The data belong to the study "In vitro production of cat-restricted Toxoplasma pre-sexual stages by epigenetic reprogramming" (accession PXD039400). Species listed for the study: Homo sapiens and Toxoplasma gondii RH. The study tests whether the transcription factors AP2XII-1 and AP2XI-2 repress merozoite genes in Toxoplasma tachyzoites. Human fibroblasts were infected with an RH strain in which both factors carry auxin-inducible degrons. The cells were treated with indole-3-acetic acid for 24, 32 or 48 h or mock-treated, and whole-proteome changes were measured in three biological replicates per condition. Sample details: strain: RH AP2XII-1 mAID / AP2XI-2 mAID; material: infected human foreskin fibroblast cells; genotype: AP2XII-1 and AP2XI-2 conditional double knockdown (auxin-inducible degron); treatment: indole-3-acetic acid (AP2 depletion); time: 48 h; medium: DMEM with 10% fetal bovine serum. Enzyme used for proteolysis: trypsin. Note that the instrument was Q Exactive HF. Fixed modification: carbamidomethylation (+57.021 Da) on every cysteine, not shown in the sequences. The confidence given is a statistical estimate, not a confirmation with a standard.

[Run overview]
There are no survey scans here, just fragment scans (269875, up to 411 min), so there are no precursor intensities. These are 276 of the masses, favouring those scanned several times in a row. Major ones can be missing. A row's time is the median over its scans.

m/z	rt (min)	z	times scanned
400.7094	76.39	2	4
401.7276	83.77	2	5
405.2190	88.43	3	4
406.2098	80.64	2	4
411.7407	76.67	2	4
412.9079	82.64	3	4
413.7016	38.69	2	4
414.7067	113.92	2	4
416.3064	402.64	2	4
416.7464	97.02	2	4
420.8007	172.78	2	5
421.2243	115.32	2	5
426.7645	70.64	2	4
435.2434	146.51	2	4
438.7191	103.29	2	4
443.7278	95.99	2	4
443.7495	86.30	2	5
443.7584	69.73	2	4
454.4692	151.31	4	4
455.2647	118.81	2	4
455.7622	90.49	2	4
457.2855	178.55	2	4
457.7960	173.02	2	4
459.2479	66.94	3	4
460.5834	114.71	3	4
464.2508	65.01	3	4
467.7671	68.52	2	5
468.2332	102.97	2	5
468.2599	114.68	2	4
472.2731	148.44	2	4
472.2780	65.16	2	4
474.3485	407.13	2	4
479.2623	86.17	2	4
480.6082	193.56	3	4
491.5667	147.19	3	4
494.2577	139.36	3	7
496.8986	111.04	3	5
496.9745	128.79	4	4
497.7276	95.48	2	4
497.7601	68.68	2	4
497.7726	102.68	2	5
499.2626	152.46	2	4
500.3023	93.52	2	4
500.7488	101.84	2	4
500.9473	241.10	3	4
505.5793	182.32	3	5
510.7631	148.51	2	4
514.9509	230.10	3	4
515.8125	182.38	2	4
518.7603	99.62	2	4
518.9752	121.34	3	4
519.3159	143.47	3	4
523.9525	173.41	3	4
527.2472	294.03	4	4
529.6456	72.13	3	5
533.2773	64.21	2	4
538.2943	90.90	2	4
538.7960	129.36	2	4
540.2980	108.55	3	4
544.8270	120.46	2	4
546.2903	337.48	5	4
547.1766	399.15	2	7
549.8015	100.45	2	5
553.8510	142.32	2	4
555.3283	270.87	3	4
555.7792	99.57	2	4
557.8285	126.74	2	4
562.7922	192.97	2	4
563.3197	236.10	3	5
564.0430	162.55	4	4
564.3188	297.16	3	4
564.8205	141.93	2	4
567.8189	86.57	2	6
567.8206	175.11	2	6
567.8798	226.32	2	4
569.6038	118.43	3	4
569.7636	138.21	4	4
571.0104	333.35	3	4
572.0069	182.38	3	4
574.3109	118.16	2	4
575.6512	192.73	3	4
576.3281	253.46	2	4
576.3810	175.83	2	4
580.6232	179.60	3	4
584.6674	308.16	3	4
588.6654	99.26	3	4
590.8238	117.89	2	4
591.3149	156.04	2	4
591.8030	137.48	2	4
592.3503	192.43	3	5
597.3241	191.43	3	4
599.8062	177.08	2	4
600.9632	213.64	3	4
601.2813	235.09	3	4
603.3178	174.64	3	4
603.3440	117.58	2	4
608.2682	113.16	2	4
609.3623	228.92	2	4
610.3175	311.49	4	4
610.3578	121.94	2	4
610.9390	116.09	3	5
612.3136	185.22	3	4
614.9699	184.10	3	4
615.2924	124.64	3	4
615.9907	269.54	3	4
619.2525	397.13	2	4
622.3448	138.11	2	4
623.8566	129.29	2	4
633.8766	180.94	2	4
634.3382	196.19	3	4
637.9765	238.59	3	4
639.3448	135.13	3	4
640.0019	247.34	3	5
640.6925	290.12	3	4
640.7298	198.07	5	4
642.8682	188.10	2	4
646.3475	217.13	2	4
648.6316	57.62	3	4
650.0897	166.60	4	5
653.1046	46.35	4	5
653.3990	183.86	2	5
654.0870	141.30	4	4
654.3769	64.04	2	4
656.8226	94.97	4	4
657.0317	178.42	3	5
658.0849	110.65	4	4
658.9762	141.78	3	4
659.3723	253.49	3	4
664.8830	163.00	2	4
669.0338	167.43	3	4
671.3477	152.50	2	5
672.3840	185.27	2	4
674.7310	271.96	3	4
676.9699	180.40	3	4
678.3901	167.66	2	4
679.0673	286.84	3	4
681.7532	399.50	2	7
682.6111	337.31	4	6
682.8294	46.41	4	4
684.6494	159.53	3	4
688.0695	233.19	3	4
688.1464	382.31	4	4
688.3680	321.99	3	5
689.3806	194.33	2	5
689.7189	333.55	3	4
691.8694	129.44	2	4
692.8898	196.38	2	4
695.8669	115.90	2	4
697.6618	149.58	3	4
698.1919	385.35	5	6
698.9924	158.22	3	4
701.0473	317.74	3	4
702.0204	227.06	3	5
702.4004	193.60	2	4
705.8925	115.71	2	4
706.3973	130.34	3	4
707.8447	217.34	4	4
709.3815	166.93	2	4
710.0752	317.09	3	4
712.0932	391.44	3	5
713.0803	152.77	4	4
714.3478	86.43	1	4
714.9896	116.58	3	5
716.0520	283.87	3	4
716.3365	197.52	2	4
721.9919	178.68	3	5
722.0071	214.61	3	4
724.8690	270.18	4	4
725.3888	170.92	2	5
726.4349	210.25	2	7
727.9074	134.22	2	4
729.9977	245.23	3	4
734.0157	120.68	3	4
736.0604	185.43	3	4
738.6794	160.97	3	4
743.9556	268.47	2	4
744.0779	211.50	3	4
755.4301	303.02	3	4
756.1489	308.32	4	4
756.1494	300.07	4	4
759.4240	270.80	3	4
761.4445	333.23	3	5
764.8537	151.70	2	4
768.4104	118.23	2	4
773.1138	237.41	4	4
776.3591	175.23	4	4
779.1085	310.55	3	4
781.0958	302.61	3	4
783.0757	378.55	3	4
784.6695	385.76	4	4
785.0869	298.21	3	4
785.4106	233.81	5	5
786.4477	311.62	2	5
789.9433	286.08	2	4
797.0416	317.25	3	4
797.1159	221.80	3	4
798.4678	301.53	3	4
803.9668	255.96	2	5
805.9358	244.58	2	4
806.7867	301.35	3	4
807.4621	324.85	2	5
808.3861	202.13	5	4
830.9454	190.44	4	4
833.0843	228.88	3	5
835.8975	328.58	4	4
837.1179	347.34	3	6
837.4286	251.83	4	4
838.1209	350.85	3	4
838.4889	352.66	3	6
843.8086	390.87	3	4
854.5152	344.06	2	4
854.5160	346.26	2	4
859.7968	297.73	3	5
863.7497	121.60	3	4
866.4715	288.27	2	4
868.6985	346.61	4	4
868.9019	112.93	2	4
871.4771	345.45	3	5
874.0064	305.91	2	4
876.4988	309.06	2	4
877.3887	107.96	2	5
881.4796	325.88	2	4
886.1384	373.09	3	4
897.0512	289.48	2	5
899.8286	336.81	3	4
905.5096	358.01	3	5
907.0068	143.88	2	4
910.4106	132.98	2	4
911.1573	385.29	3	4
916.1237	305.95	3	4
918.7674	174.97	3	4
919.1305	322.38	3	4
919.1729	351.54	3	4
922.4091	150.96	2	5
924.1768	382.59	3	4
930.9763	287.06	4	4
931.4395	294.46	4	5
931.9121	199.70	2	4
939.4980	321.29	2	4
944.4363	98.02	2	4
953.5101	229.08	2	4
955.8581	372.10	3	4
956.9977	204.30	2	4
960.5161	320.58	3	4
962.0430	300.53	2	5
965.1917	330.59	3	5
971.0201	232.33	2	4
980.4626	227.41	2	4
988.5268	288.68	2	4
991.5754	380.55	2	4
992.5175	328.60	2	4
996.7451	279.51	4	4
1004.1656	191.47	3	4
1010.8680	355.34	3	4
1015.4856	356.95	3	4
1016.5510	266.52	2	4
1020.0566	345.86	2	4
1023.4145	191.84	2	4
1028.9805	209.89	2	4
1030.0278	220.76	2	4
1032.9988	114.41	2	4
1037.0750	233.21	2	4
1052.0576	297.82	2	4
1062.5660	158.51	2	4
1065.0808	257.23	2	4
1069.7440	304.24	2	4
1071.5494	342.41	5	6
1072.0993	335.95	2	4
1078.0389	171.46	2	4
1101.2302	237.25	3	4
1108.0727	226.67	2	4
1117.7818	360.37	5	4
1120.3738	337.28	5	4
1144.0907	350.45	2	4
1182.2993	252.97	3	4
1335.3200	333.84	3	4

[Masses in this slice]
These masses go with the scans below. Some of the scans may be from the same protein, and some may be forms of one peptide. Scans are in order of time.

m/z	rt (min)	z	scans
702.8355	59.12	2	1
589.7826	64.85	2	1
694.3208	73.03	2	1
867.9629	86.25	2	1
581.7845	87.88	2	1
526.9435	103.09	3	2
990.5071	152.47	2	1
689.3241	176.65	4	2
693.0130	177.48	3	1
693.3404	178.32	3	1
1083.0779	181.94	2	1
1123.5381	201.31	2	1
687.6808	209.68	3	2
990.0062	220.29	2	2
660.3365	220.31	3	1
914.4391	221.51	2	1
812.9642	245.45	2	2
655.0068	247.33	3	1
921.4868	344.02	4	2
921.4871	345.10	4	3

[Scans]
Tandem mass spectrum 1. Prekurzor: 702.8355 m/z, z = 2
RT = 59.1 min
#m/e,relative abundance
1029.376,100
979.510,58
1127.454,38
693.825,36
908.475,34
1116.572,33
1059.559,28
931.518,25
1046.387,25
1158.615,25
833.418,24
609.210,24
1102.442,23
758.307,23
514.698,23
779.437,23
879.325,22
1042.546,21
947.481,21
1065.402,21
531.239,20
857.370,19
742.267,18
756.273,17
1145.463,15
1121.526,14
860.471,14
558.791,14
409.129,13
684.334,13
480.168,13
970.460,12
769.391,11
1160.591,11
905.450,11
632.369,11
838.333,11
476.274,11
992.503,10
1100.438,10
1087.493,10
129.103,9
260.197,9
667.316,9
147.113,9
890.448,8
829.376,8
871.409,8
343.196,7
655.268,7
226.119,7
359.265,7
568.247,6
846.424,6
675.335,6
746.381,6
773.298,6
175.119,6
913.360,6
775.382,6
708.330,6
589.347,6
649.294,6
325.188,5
Peak identities:
- y1, 147.113
- y2, 260.197
- y3, 359.265
- y6, 632.369
- y7, 779.437
- y8, 908.475
- y9, 979.510
- y10, 1116.572
- y10^2, 558.791
- b6, 773.298
- b9, 1046.387
- b10, 1145.463
- y1-18, 129.103
- b3-17, 409.129
- b4-17, 480.168
- b5-17, 609.210
- b6-17, 756.273
- b8-18, 913.360
- b9-17, 1029.376
- b9-18^2, 514.698
- b10-18, 1127.454
- precursor-18^2, 693.825
Top hit: QCHAEFTGDVLK - 99%
Protein: Vacuolar proton pump subunit B (BN1205_070070, B9PQR4, Toxoplasma gondii)

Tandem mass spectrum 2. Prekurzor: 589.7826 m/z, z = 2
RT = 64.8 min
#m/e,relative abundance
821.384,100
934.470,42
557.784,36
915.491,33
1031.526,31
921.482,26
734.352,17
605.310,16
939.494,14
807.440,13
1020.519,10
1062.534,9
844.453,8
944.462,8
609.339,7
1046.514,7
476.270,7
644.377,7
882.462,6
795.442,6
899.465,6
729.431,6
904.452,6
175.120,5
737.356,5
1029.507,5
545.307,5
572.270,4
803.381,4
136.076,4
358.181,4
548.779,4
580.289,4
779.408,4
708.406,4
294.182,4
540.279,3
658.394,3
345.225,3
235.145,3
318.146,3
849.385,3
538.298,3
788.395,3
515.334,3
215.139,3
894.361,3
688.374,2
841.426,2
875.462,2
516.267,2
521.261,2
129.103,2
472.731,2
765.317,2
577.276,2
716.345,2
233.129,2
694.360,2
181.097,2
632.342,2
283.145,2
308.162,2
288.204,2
Peak identities:
- y1, 175.120
- y3, 345.225
- y4, 476.270
- y5, 605.310
- y6, 734.352
- y7, 821.384
- y8, 934.470
- y9, 1031.526
- y9^2, 516.267
- b3, 358.181
- y6-18, 716.345
- y7-18, 803.381
- b2-64, 181.097
- b3-64, 294.182
- precursor-64^2, 557.784
Top hit: M(ox)PISEEMLGR - 99%
Protein: Vacuolar proton pump subunit B (BN1205_070070, B9PQR4, Toxoplasma gondii)
Likely co-fragmented peptide: YVADALSVSPR (2+, m/z 589.32): y5 545.307, y6 658.394, y7 729.431, y8 844.453, y9 915.491

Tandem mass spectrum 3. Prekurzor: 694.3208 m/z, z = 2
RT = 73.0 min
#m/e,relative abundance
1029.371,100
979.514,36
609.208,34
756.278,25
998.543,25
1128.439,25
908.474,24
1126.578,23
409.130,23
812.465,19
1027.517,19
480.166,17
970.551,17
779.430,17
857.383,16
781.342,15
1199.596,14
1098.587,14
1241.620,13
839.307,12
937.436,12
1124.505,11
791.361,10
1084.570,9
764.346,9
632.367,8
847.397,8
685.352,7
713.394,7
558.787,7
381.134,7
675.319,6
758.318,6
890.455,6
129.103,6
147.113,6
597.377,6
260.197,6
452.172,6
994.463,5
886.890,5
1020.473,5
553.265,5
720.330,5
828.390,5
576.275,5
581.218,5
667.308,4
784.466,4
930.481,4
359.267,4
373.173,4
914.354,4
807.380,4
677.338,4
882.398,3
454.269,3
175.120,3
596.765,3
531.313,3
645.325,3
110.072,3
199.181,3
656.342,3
Relative to scan 1, this peptide measures about 17.03 Da lighter. Recurring here: scan 1's y1, y2, y3, y6, y7, y8, y9 and y10^2. Moved by the same mass: scan 1's b6 to 756.278, b9 to 1029.371, b10 to 1128.439.
Peak identities:
- y1, 147.113
- y2, 260.197
- y3, 359.267
- y5, 531.313
- y6, 632.367
- y7, 779.430
- y8, 908.474
- y9, 979.514
- y10^2, 558.787
- b3, 409.130
- b4, 480.166
- b5, 609.208
- b6, 756.278
- b8, 914.354
- b9, 1029.371
- b10, 1128.439
- y1-18, 129.103
- y8-18, 890.455
- b7-18, 839.307
- a3, 381.134
- a4, 452.172
- a5, 581.218
- internal TGDV, 373.173
- H immonium, 110.072
Top hit: (pyro)-QCHAEFTGDVLK - 99%
Protein: Vacuolar proton pump subunit B (BN1205_070070, B9PQR4, Toxoplasma gondii)

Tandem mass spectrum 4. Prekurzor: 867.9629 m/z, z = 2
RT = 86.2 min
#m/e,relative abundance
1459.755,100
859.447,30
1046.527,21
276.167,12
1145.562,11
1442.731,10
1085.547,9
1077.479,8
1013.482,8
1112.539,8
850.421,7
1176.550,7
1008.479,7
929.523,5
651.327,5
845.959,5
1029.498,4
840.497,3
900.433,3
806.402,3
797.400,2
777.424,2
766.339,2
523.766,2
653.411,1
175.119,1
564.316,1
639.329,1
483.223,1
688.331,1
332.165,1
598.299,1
Peak identities:
- y1, 175.119
- y2, 276.167
- y8, 806.402
- b6, 653.411
- b8, 929.523
- b14, 1459.755
- b14-17, 1442.731
- precursor-17^2, 859.447
Top hit: RAVVQVFEGTSGIDTR - 90%
Protein: Vacuolar proton pump subunit B (BN1205_070070, B9PQR4, Toxoplasma gondii)

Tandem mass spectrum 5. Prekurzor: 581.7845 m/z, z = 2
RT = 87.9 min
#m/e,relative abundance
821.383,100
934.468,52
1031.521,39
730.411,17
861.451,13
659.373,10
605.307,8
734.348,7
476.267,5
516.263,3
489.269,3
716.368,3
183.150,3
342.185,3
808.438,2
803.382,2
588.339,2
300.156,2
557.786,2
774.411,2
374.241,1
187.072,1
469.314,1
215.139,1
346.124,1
Compared with scan 2, the neutral mass is about 16.00 Da lighter. Shared peaks include that scan's y4, y5, y6, y7, y8, y9 and y9^2. Shifted by that mass: scan 2's b3 to 342.185.
Peak identities:
- y4, 476.267
- y5, 605.307
- y6, 734.348
- y7, 821.383
- y8, 934.468
- y9, 1031.521
- y9^2, 516.263
- b3, 342.185
- internal SEE, 346.124
Top hit: MPISEEMLGR - 99%
Protein: Vacuolar proton pump subunit B (BN1205_070070, B9PQR4, Toxoplasma gondii)
Likely co-fragmented peptide: GEIMAAVDNIK (2+, m/z 580.80): b2 187.072, b3 300.156, y3 374.241, y4 489.269, y5 588.339, y6 659.373, y7 730.411, y8 861.451

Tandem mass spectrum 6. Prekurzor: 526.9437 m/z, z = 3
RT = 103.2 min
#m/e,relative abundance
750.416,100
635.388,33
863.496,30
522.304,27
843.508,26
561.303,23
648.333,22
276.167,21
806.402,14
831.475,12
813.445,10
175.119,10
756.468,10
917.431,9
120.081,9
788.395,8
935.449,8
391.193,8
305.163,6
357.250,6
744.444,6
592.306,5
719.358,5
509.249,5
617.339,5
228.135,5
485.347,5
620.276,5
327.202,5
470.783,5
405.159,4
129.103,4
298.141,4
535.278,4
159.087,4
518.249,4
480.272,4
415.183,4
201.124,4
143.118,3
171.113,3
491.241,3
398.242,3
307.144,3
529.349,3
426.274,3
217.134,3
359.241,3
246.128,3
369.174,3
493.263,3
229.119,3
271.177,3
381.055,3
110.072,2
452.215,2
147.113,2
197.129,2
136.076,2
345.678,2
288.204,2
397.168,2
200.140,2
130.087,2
Relative to scan 4, the neutral mass is about 156.10 Da lighter. Recurring here: that scan's y1, y2 and y8.
Peak identities:
- y1, 175.119
- y2, 276.167
- y3, 391.193
- y5, 561.303
- y6, 648.333
- y8, 806.402
- y9, 935.449
- b2, 171.113
- b4, 398.242
- y8-18, 788.395
- y9-18, 917.431
- a2, 143.118
- internal VVQ, 327.202
- internal VVQV, 426.274
- F immonium, 120.081
Top hit: AVVQVFEGTSGIDTR - 99%
Protein: Vacuolar proton pump subunit B (BN1205_070070, B9PQR4, Toxoplasma gondii)

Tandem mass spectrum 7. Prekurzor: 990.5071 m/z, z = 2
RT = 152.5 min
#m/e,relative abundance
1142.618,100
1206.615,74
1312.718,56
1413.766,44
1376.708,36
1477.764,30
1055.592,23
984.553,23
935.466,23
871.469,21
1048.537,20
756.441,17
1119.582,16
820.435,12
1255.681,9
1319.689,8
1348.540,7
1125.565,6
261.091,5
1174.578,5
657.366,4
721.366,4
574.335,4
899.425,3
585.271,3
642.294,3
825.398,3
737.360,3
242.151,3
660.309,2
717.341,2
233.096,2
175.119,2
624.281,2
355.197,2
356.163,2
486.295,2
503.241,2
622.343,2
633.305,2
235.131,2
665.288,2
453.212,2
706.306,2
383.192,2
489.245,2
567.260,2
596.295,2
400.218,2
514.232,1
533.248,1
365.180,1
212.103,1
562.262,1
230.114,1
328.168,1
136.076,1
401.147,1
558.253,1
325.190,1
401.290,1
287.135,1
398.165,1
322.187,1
Peak identities:
- y1, 175.119
- y5, 574.335
- y6, 721.366
- y7, 820.435
- y8, 935.466
- y9, 1048.537
- y10, 1119.582
- y11, 1206.615
- y12, 1319.689
- y13, 1376.708
- y14, 1477.764
- b2, 261.091
- b6, 660.309
- y6-64, 657.366
- y7-64, 756.441
- y8-64, 871.469
- y9-64, 984.553
- y10-64, 1055.592
- y11-64, 1142.618
- y13-64, 1312.718
- y14-64, 1413.766
- b3-18, 356.163
- b5-18, 585.271
- b6-18, 642.294
- a2, 233.096
- internal QTG, 287.135
- internal IQTG, 400.218
Top hit: EMIQTGISAIDVM(ox)NSVVR picked at isotope +1 - 99%
Protein: Vacuolar proton pump subunit B (BN1205_070070, B9PQR4, Toxoplasma gondii)

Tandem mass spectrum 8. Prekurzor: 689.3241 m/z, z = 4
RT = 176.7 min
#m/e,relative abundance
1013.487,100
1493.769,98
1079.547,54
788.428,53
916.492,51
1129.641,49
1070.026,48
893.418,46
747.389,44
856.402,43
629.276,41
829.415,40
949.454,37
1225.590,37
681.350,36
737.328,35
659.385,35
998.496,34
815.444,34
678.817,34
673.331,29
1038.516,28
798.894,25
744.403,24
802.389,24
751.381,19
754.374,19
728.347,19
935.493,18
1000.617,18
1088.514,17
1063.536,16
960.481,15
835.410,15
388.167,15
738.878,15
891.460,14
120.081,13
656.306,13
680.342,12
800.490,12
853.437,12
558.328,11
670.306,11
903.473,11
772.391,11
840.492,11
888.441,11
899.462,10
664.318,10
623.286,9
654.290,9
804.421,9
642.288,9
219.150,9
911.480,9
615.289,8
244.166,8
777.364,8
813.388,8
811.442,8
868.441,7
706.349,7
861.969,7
Peak identities:
- y5, 623.286
- y6, 737.328
- y8, 893.418
- b11^2, 629.276
- b12^2, 678.817
- b13^2, 728.347
- b19^3, 673.331
- y8-64, 829.415
- y11-64, 1088.514
- b12-17^2, 670.306
- F immonium, 120.081
Top hit: DVKDHSNENFAVVFGAMGVNM(ox)ETAR - 90%
Protein: Vacuolar proton pump subunit B (BN1205_070070, B9PQR4, Toxoplasma gondii)

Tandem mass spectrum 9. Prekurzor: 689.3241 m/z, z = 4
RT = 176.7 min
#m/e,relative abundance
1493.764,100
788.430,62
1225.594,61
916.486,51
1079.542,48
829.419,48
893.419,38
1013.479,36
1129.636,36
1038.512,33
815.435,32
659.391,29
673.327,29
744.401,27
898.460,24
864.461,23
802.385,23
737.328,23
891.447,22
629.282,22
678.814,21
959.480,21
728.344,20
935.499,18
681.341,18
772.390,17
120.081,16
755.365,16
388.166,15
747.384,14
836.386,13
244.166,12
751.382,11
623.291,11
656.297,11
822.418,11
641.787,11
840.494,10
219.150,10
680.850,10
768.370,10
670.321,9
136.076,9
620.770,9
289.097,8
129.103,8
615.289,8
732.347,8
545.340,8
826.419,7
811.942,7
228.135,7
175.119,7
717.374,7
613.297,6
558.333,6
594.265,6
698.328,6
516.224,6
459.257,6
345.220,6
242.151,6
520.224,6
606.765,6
Same precursor as scan 8 and at about the same time. Shared peaks include scan 8's b11^2, b12^2, b13^2, b19^3, y5, y6 and y8.
Peak identities:
- y1, 175.119
- y5, 623.291
- y6, 737.328
- y7, 836.386
- y8, 893.419
- b9^2, 520.224
- b11^2, 629.282
- b12^2, 678.814
- b13^2, 728.344
- b19^3, 673.327
- y8-64, 829.419
- y12-17^2, 641.787
- b11-17^2, 620.770
- F immonium, 120.081
Top hit: DVKDHSNENFAVVFGAMGVNM(ox)ETAR - 90%
Protein: Vacuolar proton pump subunit B (BN1205_070070, B9PQR4, Toxoplasma gondii)

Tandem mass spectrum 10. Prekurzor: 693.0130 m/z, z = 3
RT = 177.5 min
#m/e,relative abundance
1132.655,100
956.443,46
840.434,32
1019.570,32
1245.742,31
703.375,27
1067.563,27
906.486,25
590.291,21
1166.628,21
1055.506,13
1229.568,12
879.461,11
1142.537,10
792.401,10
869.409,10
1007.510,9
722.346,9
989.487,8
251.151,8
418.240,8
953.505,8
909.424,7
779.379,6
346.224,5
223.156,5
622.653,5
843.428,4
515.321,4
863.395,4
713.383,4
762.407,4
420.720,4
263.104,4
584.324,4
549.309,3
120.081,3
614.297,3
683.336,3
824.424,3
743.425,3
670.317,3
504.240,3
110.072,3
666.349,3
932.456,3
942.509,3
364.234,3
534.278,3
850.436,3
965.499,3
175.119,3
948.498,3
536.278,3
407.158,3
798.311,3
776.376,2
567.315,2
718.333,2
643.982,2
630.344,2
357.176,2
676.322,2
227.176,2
Peak identities:
- y1, 175.119
- y4, 418.240
- y6, 590.291
- y7, 703.375
- y8, 840.434
- y8^2, 420.720
- y9, 953.505
- y10, 1067.563
- y10^2, 534.278
- y11, 1166.628
- y15^2, 843.428
- b6, 798.311
- internal NEI, 357.176
- internal IHL, 364.234
- internal YNE, 407.158
- H immonium, 110.072
- F immonium, 120.081
Top hit: FPM(ox)YNEIVNIHLGDGSVR - 99%
Protein: Vacuolar proton pump subunit B (BN1205_070070, B9PQR4, Toxoplasma gondii)

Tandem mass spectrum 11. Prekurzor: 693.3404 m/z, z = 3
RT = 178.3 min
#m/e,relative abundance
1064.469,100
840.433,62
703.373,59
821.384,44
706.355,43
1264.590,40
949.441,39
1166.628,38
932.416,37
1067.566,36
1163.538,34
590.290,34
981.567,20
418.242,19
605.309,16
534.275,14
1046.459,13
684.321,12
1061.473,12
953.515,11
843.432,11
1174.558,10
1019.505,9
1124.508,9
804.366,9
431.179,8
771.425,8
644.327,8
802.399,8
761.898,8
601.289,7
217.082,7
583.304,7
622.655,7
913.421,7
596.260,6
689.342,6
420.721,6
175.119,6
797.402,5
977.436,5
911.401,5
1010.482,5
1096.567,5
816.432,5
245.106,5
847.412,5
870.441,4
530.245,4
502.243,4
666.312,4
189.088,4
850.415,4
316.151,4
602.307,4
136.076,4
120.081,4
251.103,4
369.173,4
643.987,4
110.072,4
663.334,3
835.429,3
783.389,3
Peak identities:
- y1, 175.119
- y4, 418.242
- y6, 590.290
- y7, 703.373
- y8, 840.433
- y8^2, 420.721
- y9, 953.515
- y10, 1067.566
- y10^2, 534.275
- y11, 1166.628
- y14^2, 761.898
- y15^2, 843.432
- y17^3, 643.987
- b7, 911.401
- b9, 1124.508
- b14-18^2, 821.384
- H immonium, 110.072
- F immonium, 120.081
- Y immonium, 136.076
- y17^3 isotope, 644.327
Top hit: FPM(ox)YNEIVNIHLGDGSVR picked at isotope +1 - 90%
Protein: Vacuolar proton pump subunit B (BN1205_070070, B9PQR4, Toxoplasma gondii)

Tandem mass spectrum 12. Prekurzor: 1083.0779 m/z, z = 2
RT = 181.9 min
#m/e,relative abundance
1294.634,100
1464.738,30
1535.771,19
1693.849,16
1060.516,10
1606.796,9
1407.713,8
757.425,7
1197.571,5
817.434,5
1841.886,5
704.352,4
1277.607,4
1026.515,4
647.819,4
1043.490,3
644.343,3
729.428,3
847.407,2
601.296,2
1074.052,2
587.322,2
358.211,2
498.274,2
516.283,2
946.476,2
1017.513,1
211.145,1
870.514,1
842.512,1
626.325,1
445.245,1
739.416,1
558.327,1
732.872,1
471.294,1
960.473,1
Peak identities:
- y6, 704.352
- y7, 817.434
- y8, 946.476
- y9, 1060.516
- y10, 1197.571
- y11, 1294.634
- y11^2, 647.819
- y12, 1407.713
- y13, 1464.738
- y13^2, 732.872
- y14, 1535.771
- y15, 1606.796
- y16, 1693.849
- b2, 211.145
- b4, 471.294
- b5, 558.327
- b8, 757.425
- b9, 870.514
- y9-17, 1043.490
- y11-17, 1277.607
- y19-17^2, 1017.513
- b8-18, 739.416
- a8, 729.428
- a9, 842.512
- precursor-17^2, 1074.052
- internal PLF, 358.211
- internal PLFS, 445.245
- internal PLFSA, 516.283
- internal PLFSAA, 587.322
Top hit: IPLFSAAGLPHNEIGAQICR picked at isotope +1 - 98%
Protein: Vacuolar proton pump subunit B (BN1205_070070, B9PQR4, Toxoplasma gondii)

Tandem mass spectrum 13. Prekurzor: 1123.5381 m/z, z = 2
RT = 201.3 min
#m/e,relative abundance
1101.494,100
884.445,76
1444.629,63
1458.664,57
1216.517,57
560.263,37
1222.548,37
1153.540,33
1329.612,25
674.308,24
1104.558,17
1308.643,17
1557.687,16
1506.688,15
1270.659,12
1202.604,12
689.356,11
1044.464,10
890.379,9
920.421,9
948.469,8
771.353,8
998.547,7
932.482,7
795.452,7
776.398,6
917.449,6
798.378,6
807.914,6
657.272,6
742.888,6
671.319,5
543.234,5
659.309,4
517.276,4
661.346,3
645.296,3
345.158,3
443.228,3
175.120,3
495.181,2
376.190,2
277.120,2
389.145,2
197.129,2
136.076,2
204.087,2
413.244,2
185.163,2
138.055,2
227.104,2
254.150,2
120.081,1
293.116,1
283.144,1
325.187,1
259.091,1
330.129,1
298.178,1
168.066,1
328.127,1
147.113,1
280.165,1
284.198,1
Peak identities:
- y1, 175.120
- y4, 560.263
- y5, 674.308
- y7, 884.445
- y8, 1044.464
- y9, 1101.494
- y10, 1216.517
- y11, 1329.612
- y12, 1444.629
- y13, 1557.687
- b3, 284.198
- b4, 413.244
- b6, 689.356
- b8, 917.449
- b11, 1202.604
- y4-17, 543.234
- y5-17, 657.272
- a2, 185.163
- internal EE, 259.091
- internal EF, 277.120
- internal PIN, 325.187
- internal AEE, 330.129
- internal FLD, 376.190
- F immonium, 120.081
Top hit: VLAEEFLDIN(deam)GCPINPQCR - 99%
Protein: Vacuolar proton pump subunit B (BN1205_070070, B9PQR4, Toxoplasma gondii)

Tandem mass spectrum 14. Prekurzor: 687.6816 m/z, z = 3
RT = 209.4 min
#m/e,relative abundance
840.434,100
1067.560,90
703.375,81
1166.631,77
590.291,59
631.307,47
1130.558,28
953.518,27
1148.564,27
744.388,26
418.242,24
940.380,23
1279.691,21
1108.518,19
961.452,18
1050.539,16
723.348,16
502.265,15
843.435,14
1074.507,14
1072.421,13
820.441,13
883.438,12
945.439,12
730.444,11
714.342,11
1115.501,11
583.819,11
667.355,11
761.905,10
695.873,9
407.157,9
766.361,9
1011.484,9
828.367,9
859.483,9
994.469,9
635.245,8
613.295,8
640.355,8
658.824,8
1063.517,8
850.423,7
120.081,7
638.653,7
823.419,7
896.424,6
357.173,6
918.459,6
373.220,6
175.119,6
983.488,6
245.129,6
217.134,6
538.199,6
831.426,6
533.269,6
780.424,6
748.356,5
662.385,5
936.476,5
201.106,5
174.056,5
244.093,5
Relative to scan 10, the neutral mass is about 15.99 Da lighter. Shared peaks include that scan's y4, y6, y7, y8, y9, y10, y11 and y15^2.
Peak identities:
- y1, 175.119
- y4, 418.242
- y5, 533.269
- y6, 590.291
- y7, 703.375
- y8, 840.434
- y9, 953.518
- y10, 1067.560
- y11, 1166.631
- y11^2, 583.819
- y12^2, 640.355
- y14^2, 761.905
- y15^2, 843.435
- y17^3, 638.653
- b2, 245.129
- b8, 994.469
- b9, 1108.518
- y10-17, 1050.539
- y13-18^2, 695.873
- a2, 217.134
- internal NE, 244.093
- internal YNE, 407.157
- internal MYNE, 538.199
- F immonium, 120.081
Top hit: FPMYNEIVNIHLGDGSVR - 99%
Protein: Vacuolar proton pump subunit B (BN1205_070070, B9PQR4, Toxoplasma gondii)

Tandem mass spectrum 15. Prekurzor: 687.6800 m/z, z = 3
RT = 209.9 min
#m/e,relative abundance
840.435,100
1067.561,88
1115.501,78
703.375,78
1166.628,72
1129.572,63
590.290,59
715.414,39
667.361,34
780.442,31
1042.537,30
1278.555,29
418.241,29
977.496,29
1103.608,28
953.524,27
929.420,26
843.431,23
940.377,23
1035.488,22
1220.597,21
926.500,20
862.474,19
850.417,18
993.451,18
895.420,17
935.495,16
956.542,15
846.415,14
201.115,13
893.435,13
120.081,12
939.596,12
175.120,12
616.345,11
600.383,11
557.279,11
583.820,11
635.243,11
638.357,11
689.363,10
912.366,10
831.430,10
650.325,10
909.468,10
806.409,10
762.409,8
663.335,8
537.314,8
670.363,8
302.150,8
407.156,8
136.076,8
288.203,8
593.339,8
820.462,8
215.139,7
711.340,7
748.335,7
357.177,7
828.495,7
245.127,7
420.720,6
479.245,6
Same precursor as scan 14. Shared peaks include scan 14's y6, y7, y8, y9, y10, y11, y11^2 and y15^2.
Peak identities:
- y1, 175.120
- y4, 418.241
- y6, 590.290
- y7, 703.375
- y8, 840.435
- y8^2, 420.720
- y9, 953.524
- y10, 1067.561
- y11, 1166.628
- y11^2, 583.820
- y15^2, 843.431
- b2, 245.127
- y9-18, 935.495
- internal NEI, 357.177
- internal YNE, 407.156
- internal PMYNEI, 748.335
- F immonium, 120.081
- Y immonium, 136.076
Top hit: FPMYNEIVNIHLGDGSVR - 99%
Protein: Vacuolar proton pump subunit B (BN1205_070070, B9PQR4, Toxoplasma gondii)

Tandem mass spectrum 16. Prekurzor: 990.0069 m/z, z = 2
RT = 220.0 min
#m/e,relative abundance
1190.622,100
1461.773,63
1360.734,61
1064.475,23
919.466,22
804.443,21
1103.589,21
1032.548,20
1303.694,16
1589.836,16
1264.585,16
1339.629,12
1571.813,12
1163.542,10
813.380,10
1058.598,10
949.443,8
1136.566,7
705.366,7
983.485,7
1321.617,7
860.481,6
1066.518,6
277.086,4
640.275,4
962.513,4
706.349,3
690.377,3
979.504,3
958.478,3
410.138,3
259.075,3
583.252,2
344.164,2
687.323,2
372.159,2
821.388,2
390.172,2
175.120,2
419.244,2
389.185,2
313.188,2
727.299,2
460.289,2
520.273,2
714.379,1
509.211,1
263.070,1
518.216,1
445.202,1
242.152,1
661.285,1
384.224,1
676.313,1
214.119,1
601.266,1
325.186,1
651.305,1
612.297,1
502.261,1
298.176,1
Peak identities:
- y1, 175.120
- y4, 460.289
- y6, 705.366
- y7, 804.443
- y8, 919.466
- y9, 1032.548
- y10, 1103.589
- y11, 1190.622
- y12, 1303.694
- y13, 1360.734
- y14, 1461.773
- y15, 1589.836
- b2, 277.086
- b3, 390.172
- y15-18, 1571.813
- b2-18, 259.075
- b3-18, 372.159
- b5-18, 601.266
- b6-64, 612.297
- internal IQ, 242.152
- internal M(ox)IQ, 389.185
Top hit: EM(ox)IQTGISAIDVMNSVVR - 99%
Protein: Vacuolar proton pump subunit B (BN1205_070070, B9PQR4, Toxoplasma gondii)

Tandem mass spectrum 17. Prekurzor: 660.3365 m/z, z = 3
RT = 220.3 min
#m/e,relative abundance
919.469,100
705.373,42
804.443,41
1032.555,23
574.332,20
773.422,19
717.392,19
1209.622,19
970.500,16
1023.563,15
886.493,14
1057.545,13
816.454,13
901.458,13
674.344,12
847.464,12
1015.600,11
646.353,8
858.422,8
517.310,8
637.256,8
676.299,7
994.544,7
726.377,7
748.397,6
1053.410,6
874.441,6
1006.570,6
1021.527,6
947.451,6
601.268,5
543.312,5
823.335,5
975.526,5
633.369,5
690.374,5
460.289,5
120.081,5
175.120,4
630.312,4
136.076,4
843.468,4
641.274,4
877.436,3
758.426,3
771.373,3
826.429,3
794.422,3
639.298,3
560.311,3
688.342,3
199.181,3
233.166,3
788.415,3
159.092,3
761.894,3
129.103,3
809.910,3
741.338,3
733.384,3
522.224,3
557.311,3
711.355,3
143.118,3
Same neutral mass as scan 16, in a different charge state and at about the same time. Recurring here: that scan's y1, y4, y6, y7, y8 and y9.
Peak identities:
- y1, 175.120
- y4, 460.289
- y5, 574.332
- y6, 705.373
- y7, 804.443
- y8, 919.469
- y9, 1032.555
- b6, 676.299
- b9, 947.451
- y5-17, 557.311
- y6-17, 688.342
- y8-18, 901.458
- b5-18, 601.268
- b7-18, 771.373
Top hit: EM(ox)IQTGISAIDVMNSVVR - 90%
Protein: Vacuolar proton pump subunit B (BN1205_070070, B9PQR4, Toxoplasma gondii)

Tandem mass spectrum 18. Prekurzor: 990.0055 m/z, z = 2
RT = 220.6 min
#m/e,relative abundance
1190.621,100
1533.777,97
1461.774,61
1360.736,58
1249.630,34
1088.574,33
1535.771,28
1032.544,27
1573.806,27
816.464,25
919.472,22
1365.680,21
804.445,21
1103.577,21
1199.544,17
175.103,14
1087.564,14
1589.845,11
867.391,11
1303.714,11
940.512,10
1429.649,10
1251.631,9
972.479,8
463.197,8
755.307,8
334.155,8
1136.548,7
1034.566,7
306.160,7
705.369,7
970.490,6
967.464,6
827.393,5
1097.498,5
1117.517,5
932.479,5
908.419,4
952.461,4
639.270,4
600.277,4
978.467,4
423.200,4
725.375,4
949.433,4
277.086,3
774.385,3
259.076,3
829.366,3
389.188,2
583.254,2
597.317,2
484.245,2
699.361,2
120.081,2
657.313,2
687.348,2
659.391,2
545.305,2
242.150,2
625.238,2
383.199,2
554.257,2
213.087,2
The same precursor as scan 16. Shared peaks include that scan's y8, y9, y10, y11, y12, y13, y14 and y15.
Peak identities:
- y6, 705.369
- y7, 804.445
- y8, 919.472
- y9, 1032.544
- y10, 1103.577
- y11, 1190.621
- y12, 1303.714
- y13, 1360.736
- y14, 1461.774
- y15, 1589.845
- b2, 277.086
- y6-18, 687.348
- b2-64, 213.087
- b2-18, 259.076
- internal IQ, 242.150
- internal M(ox)IQ, 389.188
Top hit: EM(ox)IQTGISAIDVMNSVVR - 99%
Protein: Vacuolar proton pump subunit B (BN1205_070070, B9PQR4, Toxoplasma gondii)

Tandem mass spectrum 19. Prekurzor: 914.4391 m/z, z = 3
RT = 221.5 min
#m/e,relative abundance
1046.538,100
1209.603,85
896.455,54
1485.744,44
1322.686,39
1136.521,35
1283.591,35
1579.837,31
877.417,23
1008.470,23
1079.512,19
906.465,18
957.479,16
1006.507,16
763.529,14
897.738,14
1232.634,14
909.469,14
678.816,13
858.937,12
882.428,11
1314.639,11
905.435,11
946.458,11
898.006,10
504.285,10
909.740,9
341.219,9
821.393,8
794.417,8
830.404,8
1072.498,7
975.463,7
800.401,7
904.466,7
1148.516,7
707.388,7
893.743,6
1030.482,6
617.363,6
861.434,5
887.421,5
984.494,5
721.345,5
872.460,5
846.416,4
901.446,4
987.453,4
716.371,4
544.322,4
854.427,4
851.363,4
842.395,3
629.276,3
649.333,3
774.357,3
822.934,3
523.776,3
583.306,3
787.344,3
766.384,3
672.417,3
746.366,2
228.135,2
Peak identities:
- y8, 877.417
- y9, 1008.470
- y10, 1079.512
- y11, 1136.521
- y12, 1283.591
- y20^2, 1072.498
- b11^2, 629.276
- b12^2, 678.816
- b15^2, 830.404
- b15-18^2, 821.393
Top hit: DVKDHSNENFAVVFGAMGVNMETAR picked at isotope +3 - 90%
Protein: Vacuolar proton pump subunit B (BN1205_070070, B9PQR4, Toxoplasma gondii)

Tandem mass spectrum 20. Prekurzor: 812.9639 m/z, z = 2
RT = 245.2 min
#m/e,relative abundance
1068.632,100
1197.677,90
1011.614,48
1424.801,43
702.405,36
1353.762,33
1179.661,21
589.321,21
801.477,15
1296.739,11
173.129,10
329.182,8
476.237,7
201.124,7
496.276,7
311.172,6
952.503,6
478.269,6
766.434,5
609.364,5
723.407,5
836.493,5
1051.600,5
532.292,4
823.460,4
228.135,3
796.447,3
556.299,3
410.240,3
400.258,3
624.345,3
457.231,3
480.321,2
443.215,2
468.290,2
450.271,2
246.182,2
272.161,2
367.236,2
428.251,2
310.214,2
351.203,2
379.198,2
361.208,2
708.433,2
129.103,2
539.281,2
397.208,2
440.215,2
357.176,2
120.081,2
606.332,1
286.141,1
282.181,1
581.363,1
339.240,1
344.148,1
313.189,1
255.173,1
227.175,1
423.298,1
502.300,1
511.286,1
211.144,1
Peak identities:
- y2, 246.182
- y3, 361.208
- y4, 476.237
- y5, 589.321
- y6, 702.405
- y7, 801.477
- y9, 1011.614
- y10, 1068.632
- y11, 1197.677
- y12, 1296.739
- y13, 1353.762
- y14, 1424.801
- b2, 201.124
- b3, 272.161
- b4, 329.182
- b5, 428.251
- y1-18, 129.103
- y10-17, 1051.600
- y11-18, 1179.661
- b4-18, 311.172
- b5-18, 410.240
- b6-18, 539.281
- a2, 173.129
- a5, 400.258
- internal PL, 211.144
- internal IL, 227.175
- internal VAG, 228.135
- internal GVE, 286.141
- internal PLV, 310.214
- internal LDD, 344.148
- internal AGVE, 357.176
- internal GPLV, 367.236
- internal EGPL, 397.208
- internal PLVI, 423.298
- internal LDDV, 443.215
- internal ILDD, 457.231
Top hit: TVAGVEGPLVILDDVK - 99%
Protein: Vacuolar proton pump subunit B (BN1205_070070, B9PQR4, Toxoplasma gondii)

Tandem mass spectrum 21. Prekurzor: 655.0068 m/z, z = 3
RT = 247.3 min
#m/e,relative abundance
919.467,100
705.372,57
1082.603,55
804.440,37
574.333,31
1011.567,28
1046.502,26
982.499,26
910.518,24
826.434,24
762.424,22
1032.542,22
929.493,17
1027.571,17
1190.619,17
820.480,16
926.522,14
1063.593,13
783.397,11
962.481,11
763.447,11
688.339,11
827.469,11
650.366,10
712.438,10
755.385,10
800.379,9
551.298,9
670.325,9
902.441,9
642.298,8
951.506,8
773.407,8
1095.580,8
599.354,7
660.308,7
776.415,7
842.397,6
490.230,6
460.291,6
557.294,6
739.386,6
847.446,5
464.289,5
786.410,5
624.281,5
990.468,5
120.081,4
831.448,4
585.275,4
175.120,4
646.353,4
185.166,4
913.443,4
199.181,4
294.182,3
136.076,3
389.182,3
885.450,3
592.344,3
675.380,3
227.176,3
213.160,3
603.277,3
Against scan 17, this peptide measures about 15.99 Da lighter. The peaks in common include that scan's y1, y4, y5, y6, y7, y8 and y9. Shifted by that mass: scan 17's b6 to 660.308.
Peak identities:
- y1, 175.120
- y4, 460.291
- y5, 574.333
- y6, 705.372
- y7, 804.440
- y8, 919.467
- y9, 1032.542
- y11, 1190.619
- b5, 603.277
- b6, 660.308
- y6-17, 688.339
- y8-17, 902.441
- y15-18^2, 786.410
- b5-18, 585.275
- b6-18, 642.298
- b7-18, 755.385
- b8-18, 842.397
- b9-18, 913.443
Top hit: EMIQTGISAIDVMNSVVR - 99%
Protein: Vacuolar proton pump subunit B (BN1205_070070, B9PQR4, Toxoplasma gondii)

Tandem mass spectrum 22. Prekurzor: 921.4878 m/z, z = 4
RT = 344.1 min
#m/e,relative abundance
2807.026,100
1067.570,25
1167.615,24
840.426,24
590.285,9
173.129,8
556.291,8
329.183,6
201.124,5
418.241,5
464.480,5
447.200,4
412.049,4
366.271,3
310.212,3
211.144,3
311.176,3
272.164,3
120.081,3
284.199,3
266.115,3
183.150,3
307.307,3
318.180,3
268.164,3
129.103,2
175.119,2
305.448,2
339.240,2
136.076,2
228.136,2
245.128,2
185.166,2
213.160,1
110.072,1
Compared with scan 10, the neutral mass is about 1605.90 Da heavier. Shared peaks include scan 10's y1, y4, y6, y8 and y10.
Peak identities:
- y1, 175.119
- y4, 418.241
- y6, 590.285
- y8, 840.426
- y10, 1067.570
- b2, 201.124
- b3, 272.164
- b4, 329.183
- b4-18, 311.176
- a2, 173.129
- internal VAG, 228.136
- internal GPL, 268.164
- internal PLV, 310.212
- H immonium, 110.072
- F immonium, 120.081
- Y immonium, 136.076
Top hit: TVAGVEGPLVILDDVKFPM(ox)YNEIVNIHLGDGSVR - 60%; else anything else - 40%
Protein: Vacuolar proton pump subunit B (BN1205_070070, B9PQR4, Toxoplasma gondii), if the peptide is right

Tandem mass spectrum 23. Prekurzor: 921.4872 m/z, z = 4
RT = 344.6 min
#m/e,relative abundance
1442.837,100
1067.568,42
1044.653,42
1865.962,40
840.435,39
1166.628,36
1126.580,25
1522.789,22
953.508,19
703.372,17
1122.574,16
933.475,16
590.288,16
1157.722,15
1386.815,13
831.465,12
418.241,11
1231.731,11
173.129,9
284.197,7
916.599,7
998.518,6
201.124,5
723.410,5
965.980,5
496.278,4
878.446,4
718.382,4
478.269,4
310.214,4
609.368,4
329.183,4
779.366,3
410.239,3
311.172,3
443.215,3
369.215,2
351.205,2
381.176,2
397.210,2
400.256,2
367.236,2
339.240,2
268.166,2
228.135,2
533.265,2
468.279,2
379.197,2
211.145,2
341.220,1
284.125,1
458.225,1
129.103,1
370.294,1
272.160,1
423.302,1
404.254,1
Relative to scan 10, the neutral mass is about 1605.90 Da heavier. The peaks in common include that scan's y4, y6, y7, y8, y9, y10 and y11.
Peak identities:
- y4, 418.241
- y5, 533.265
- y6, 590.288
- y7, 703.372
- y8, 840.435
- y9, 953.508
- y10, 1067.568
- y11, 1166.628
- y14, 1522.789
- b2, 201.124
- b3, 272.160
- b4, 329.183
- b4-18, 311.172
- b5-18, 410.239
- a2, 173.129
- internal VAG, 228.135
- internal GPL, 268.166
- internal EGP, 284.125
- internal PLV, 310.214
- internal GPLV, 367.236
- internal EGPL, 397.210
- internal LDDV, 443.215
- internal DDVK, 458.225
Top hit: TVAGVEGPLVILDDVKFPM(ox)YNEIVNIHLGDGSVR - 90%
Protein: Vacuolar proton pump subunit B (BN1205_070070, B9PQR4, Toxoplasma gondii)

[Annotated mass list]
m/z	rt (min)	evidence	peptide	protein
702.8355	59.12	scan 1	QCHAEFTGDVLK	Vacuolar proton pump subunit B (B9PQR4)
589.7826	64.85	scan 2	M(ox)PISEEMLGR	Vacuolar proton pump subunit B (B9PQR4)
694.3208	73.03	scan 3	(pyro)-QCHAEFTGDVLK	Vacuolar proton pump subunit B (B9PQR4)
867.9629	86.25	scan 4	RAVVQVFEGTSGIDTR	Vacuolar proton pump subunit B (B9PQR4)
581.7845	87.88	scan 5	MPISEEMLGR	Vacuolar proton pump subunit B (B9PQR4)
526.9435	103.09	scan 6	AVVQVFEGTSGIDTR	Vacuolar proton pump subunit B (B9PQR4)
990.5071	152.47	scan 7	EMIQTGISAIDVM(ox)NSVVR picked at isotope +1	Vacuolar proton pump subunit B (B9PQR4)
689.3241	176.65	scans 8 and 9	DVKDHSNENFAVVFGAMGVNM(ox)ETAR	Vacuolar proton pump subunit B (B9PQR4)
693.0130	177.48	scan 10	FPM(ox)YNEIVNIHLGDGSVR	Vacuolar proton pump subunit B (B9PQR4)
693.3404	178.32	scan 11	FPM(ox)YNEIVNIHLGDGSVR picked at isotope +1	Vacuolar proton pump subunit B (B9PQR4)
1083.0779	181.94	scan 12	IPLFSAAGLPHNEIGAQICR picked at isotope +1	Vacuolar proton pump subunit B (B9PQR4)
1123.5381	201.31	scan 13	VLAEEFLDIN(deam)GCPINPQCR	Vacuolar proton pump subunit B (B9PQR4)
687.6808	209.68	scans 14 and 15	FPMYNEIVNIHLGDGSVR	Vacuolar proton pump subunit B (B9PQR4)
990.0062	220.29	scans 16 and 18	EM(ox)IQTGISAIDVMNSVVR	Vacuolar proton pump subunit B (B9PQR4)
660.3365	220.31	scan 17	EM(ox)IQTGISAIDVMNSVVR	Vacuolar proton pump subunit B (B9PQR4)
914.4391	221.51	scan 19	DVKDHSNENFAVVFGAMGVNMETAR picked at isotope +3	Vacuolar proton pump subunit B (B9PQR4)
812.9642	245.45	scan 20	TVAGVEGPLVILDDVK	Vacuolar proton pump subunit B (B9PQR4)
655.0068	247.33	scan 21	EMIQTGISAIDVMNSVVR	Vacuolar proton pump subunit B (B9PQR4)
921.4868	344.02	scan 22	TVAGVEGPLVILDDVKFPM(ox)YNEIVNIHLGDGSVR (uncertain)	Vacuolar proton pump subunit B (B9PQR4), if the peptide is right
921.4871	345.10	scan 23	TVAGVEGPLVILDDVKFPM(ox)YNEIVNIHLGDGSVR	Vacuolar proton pump subunit B (B9PQR4)

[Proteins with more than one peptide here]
- Scans 1, 2, 3, 4, 5, 6, 7, 8, 9, 10, 11, 12, 13, 14, 15, 16, 17, 18, 19, 20, 21 and 23: 11 peptides of Vacuolar proton pump subunit B (BN1205_070070, B9PQR4, Toxoplasma gondii). These scans cover residues 32-65, 76-113, 128-146, 151-168, 172-191 and 200-224 of its 505 residues. Scan 22 may belong here too.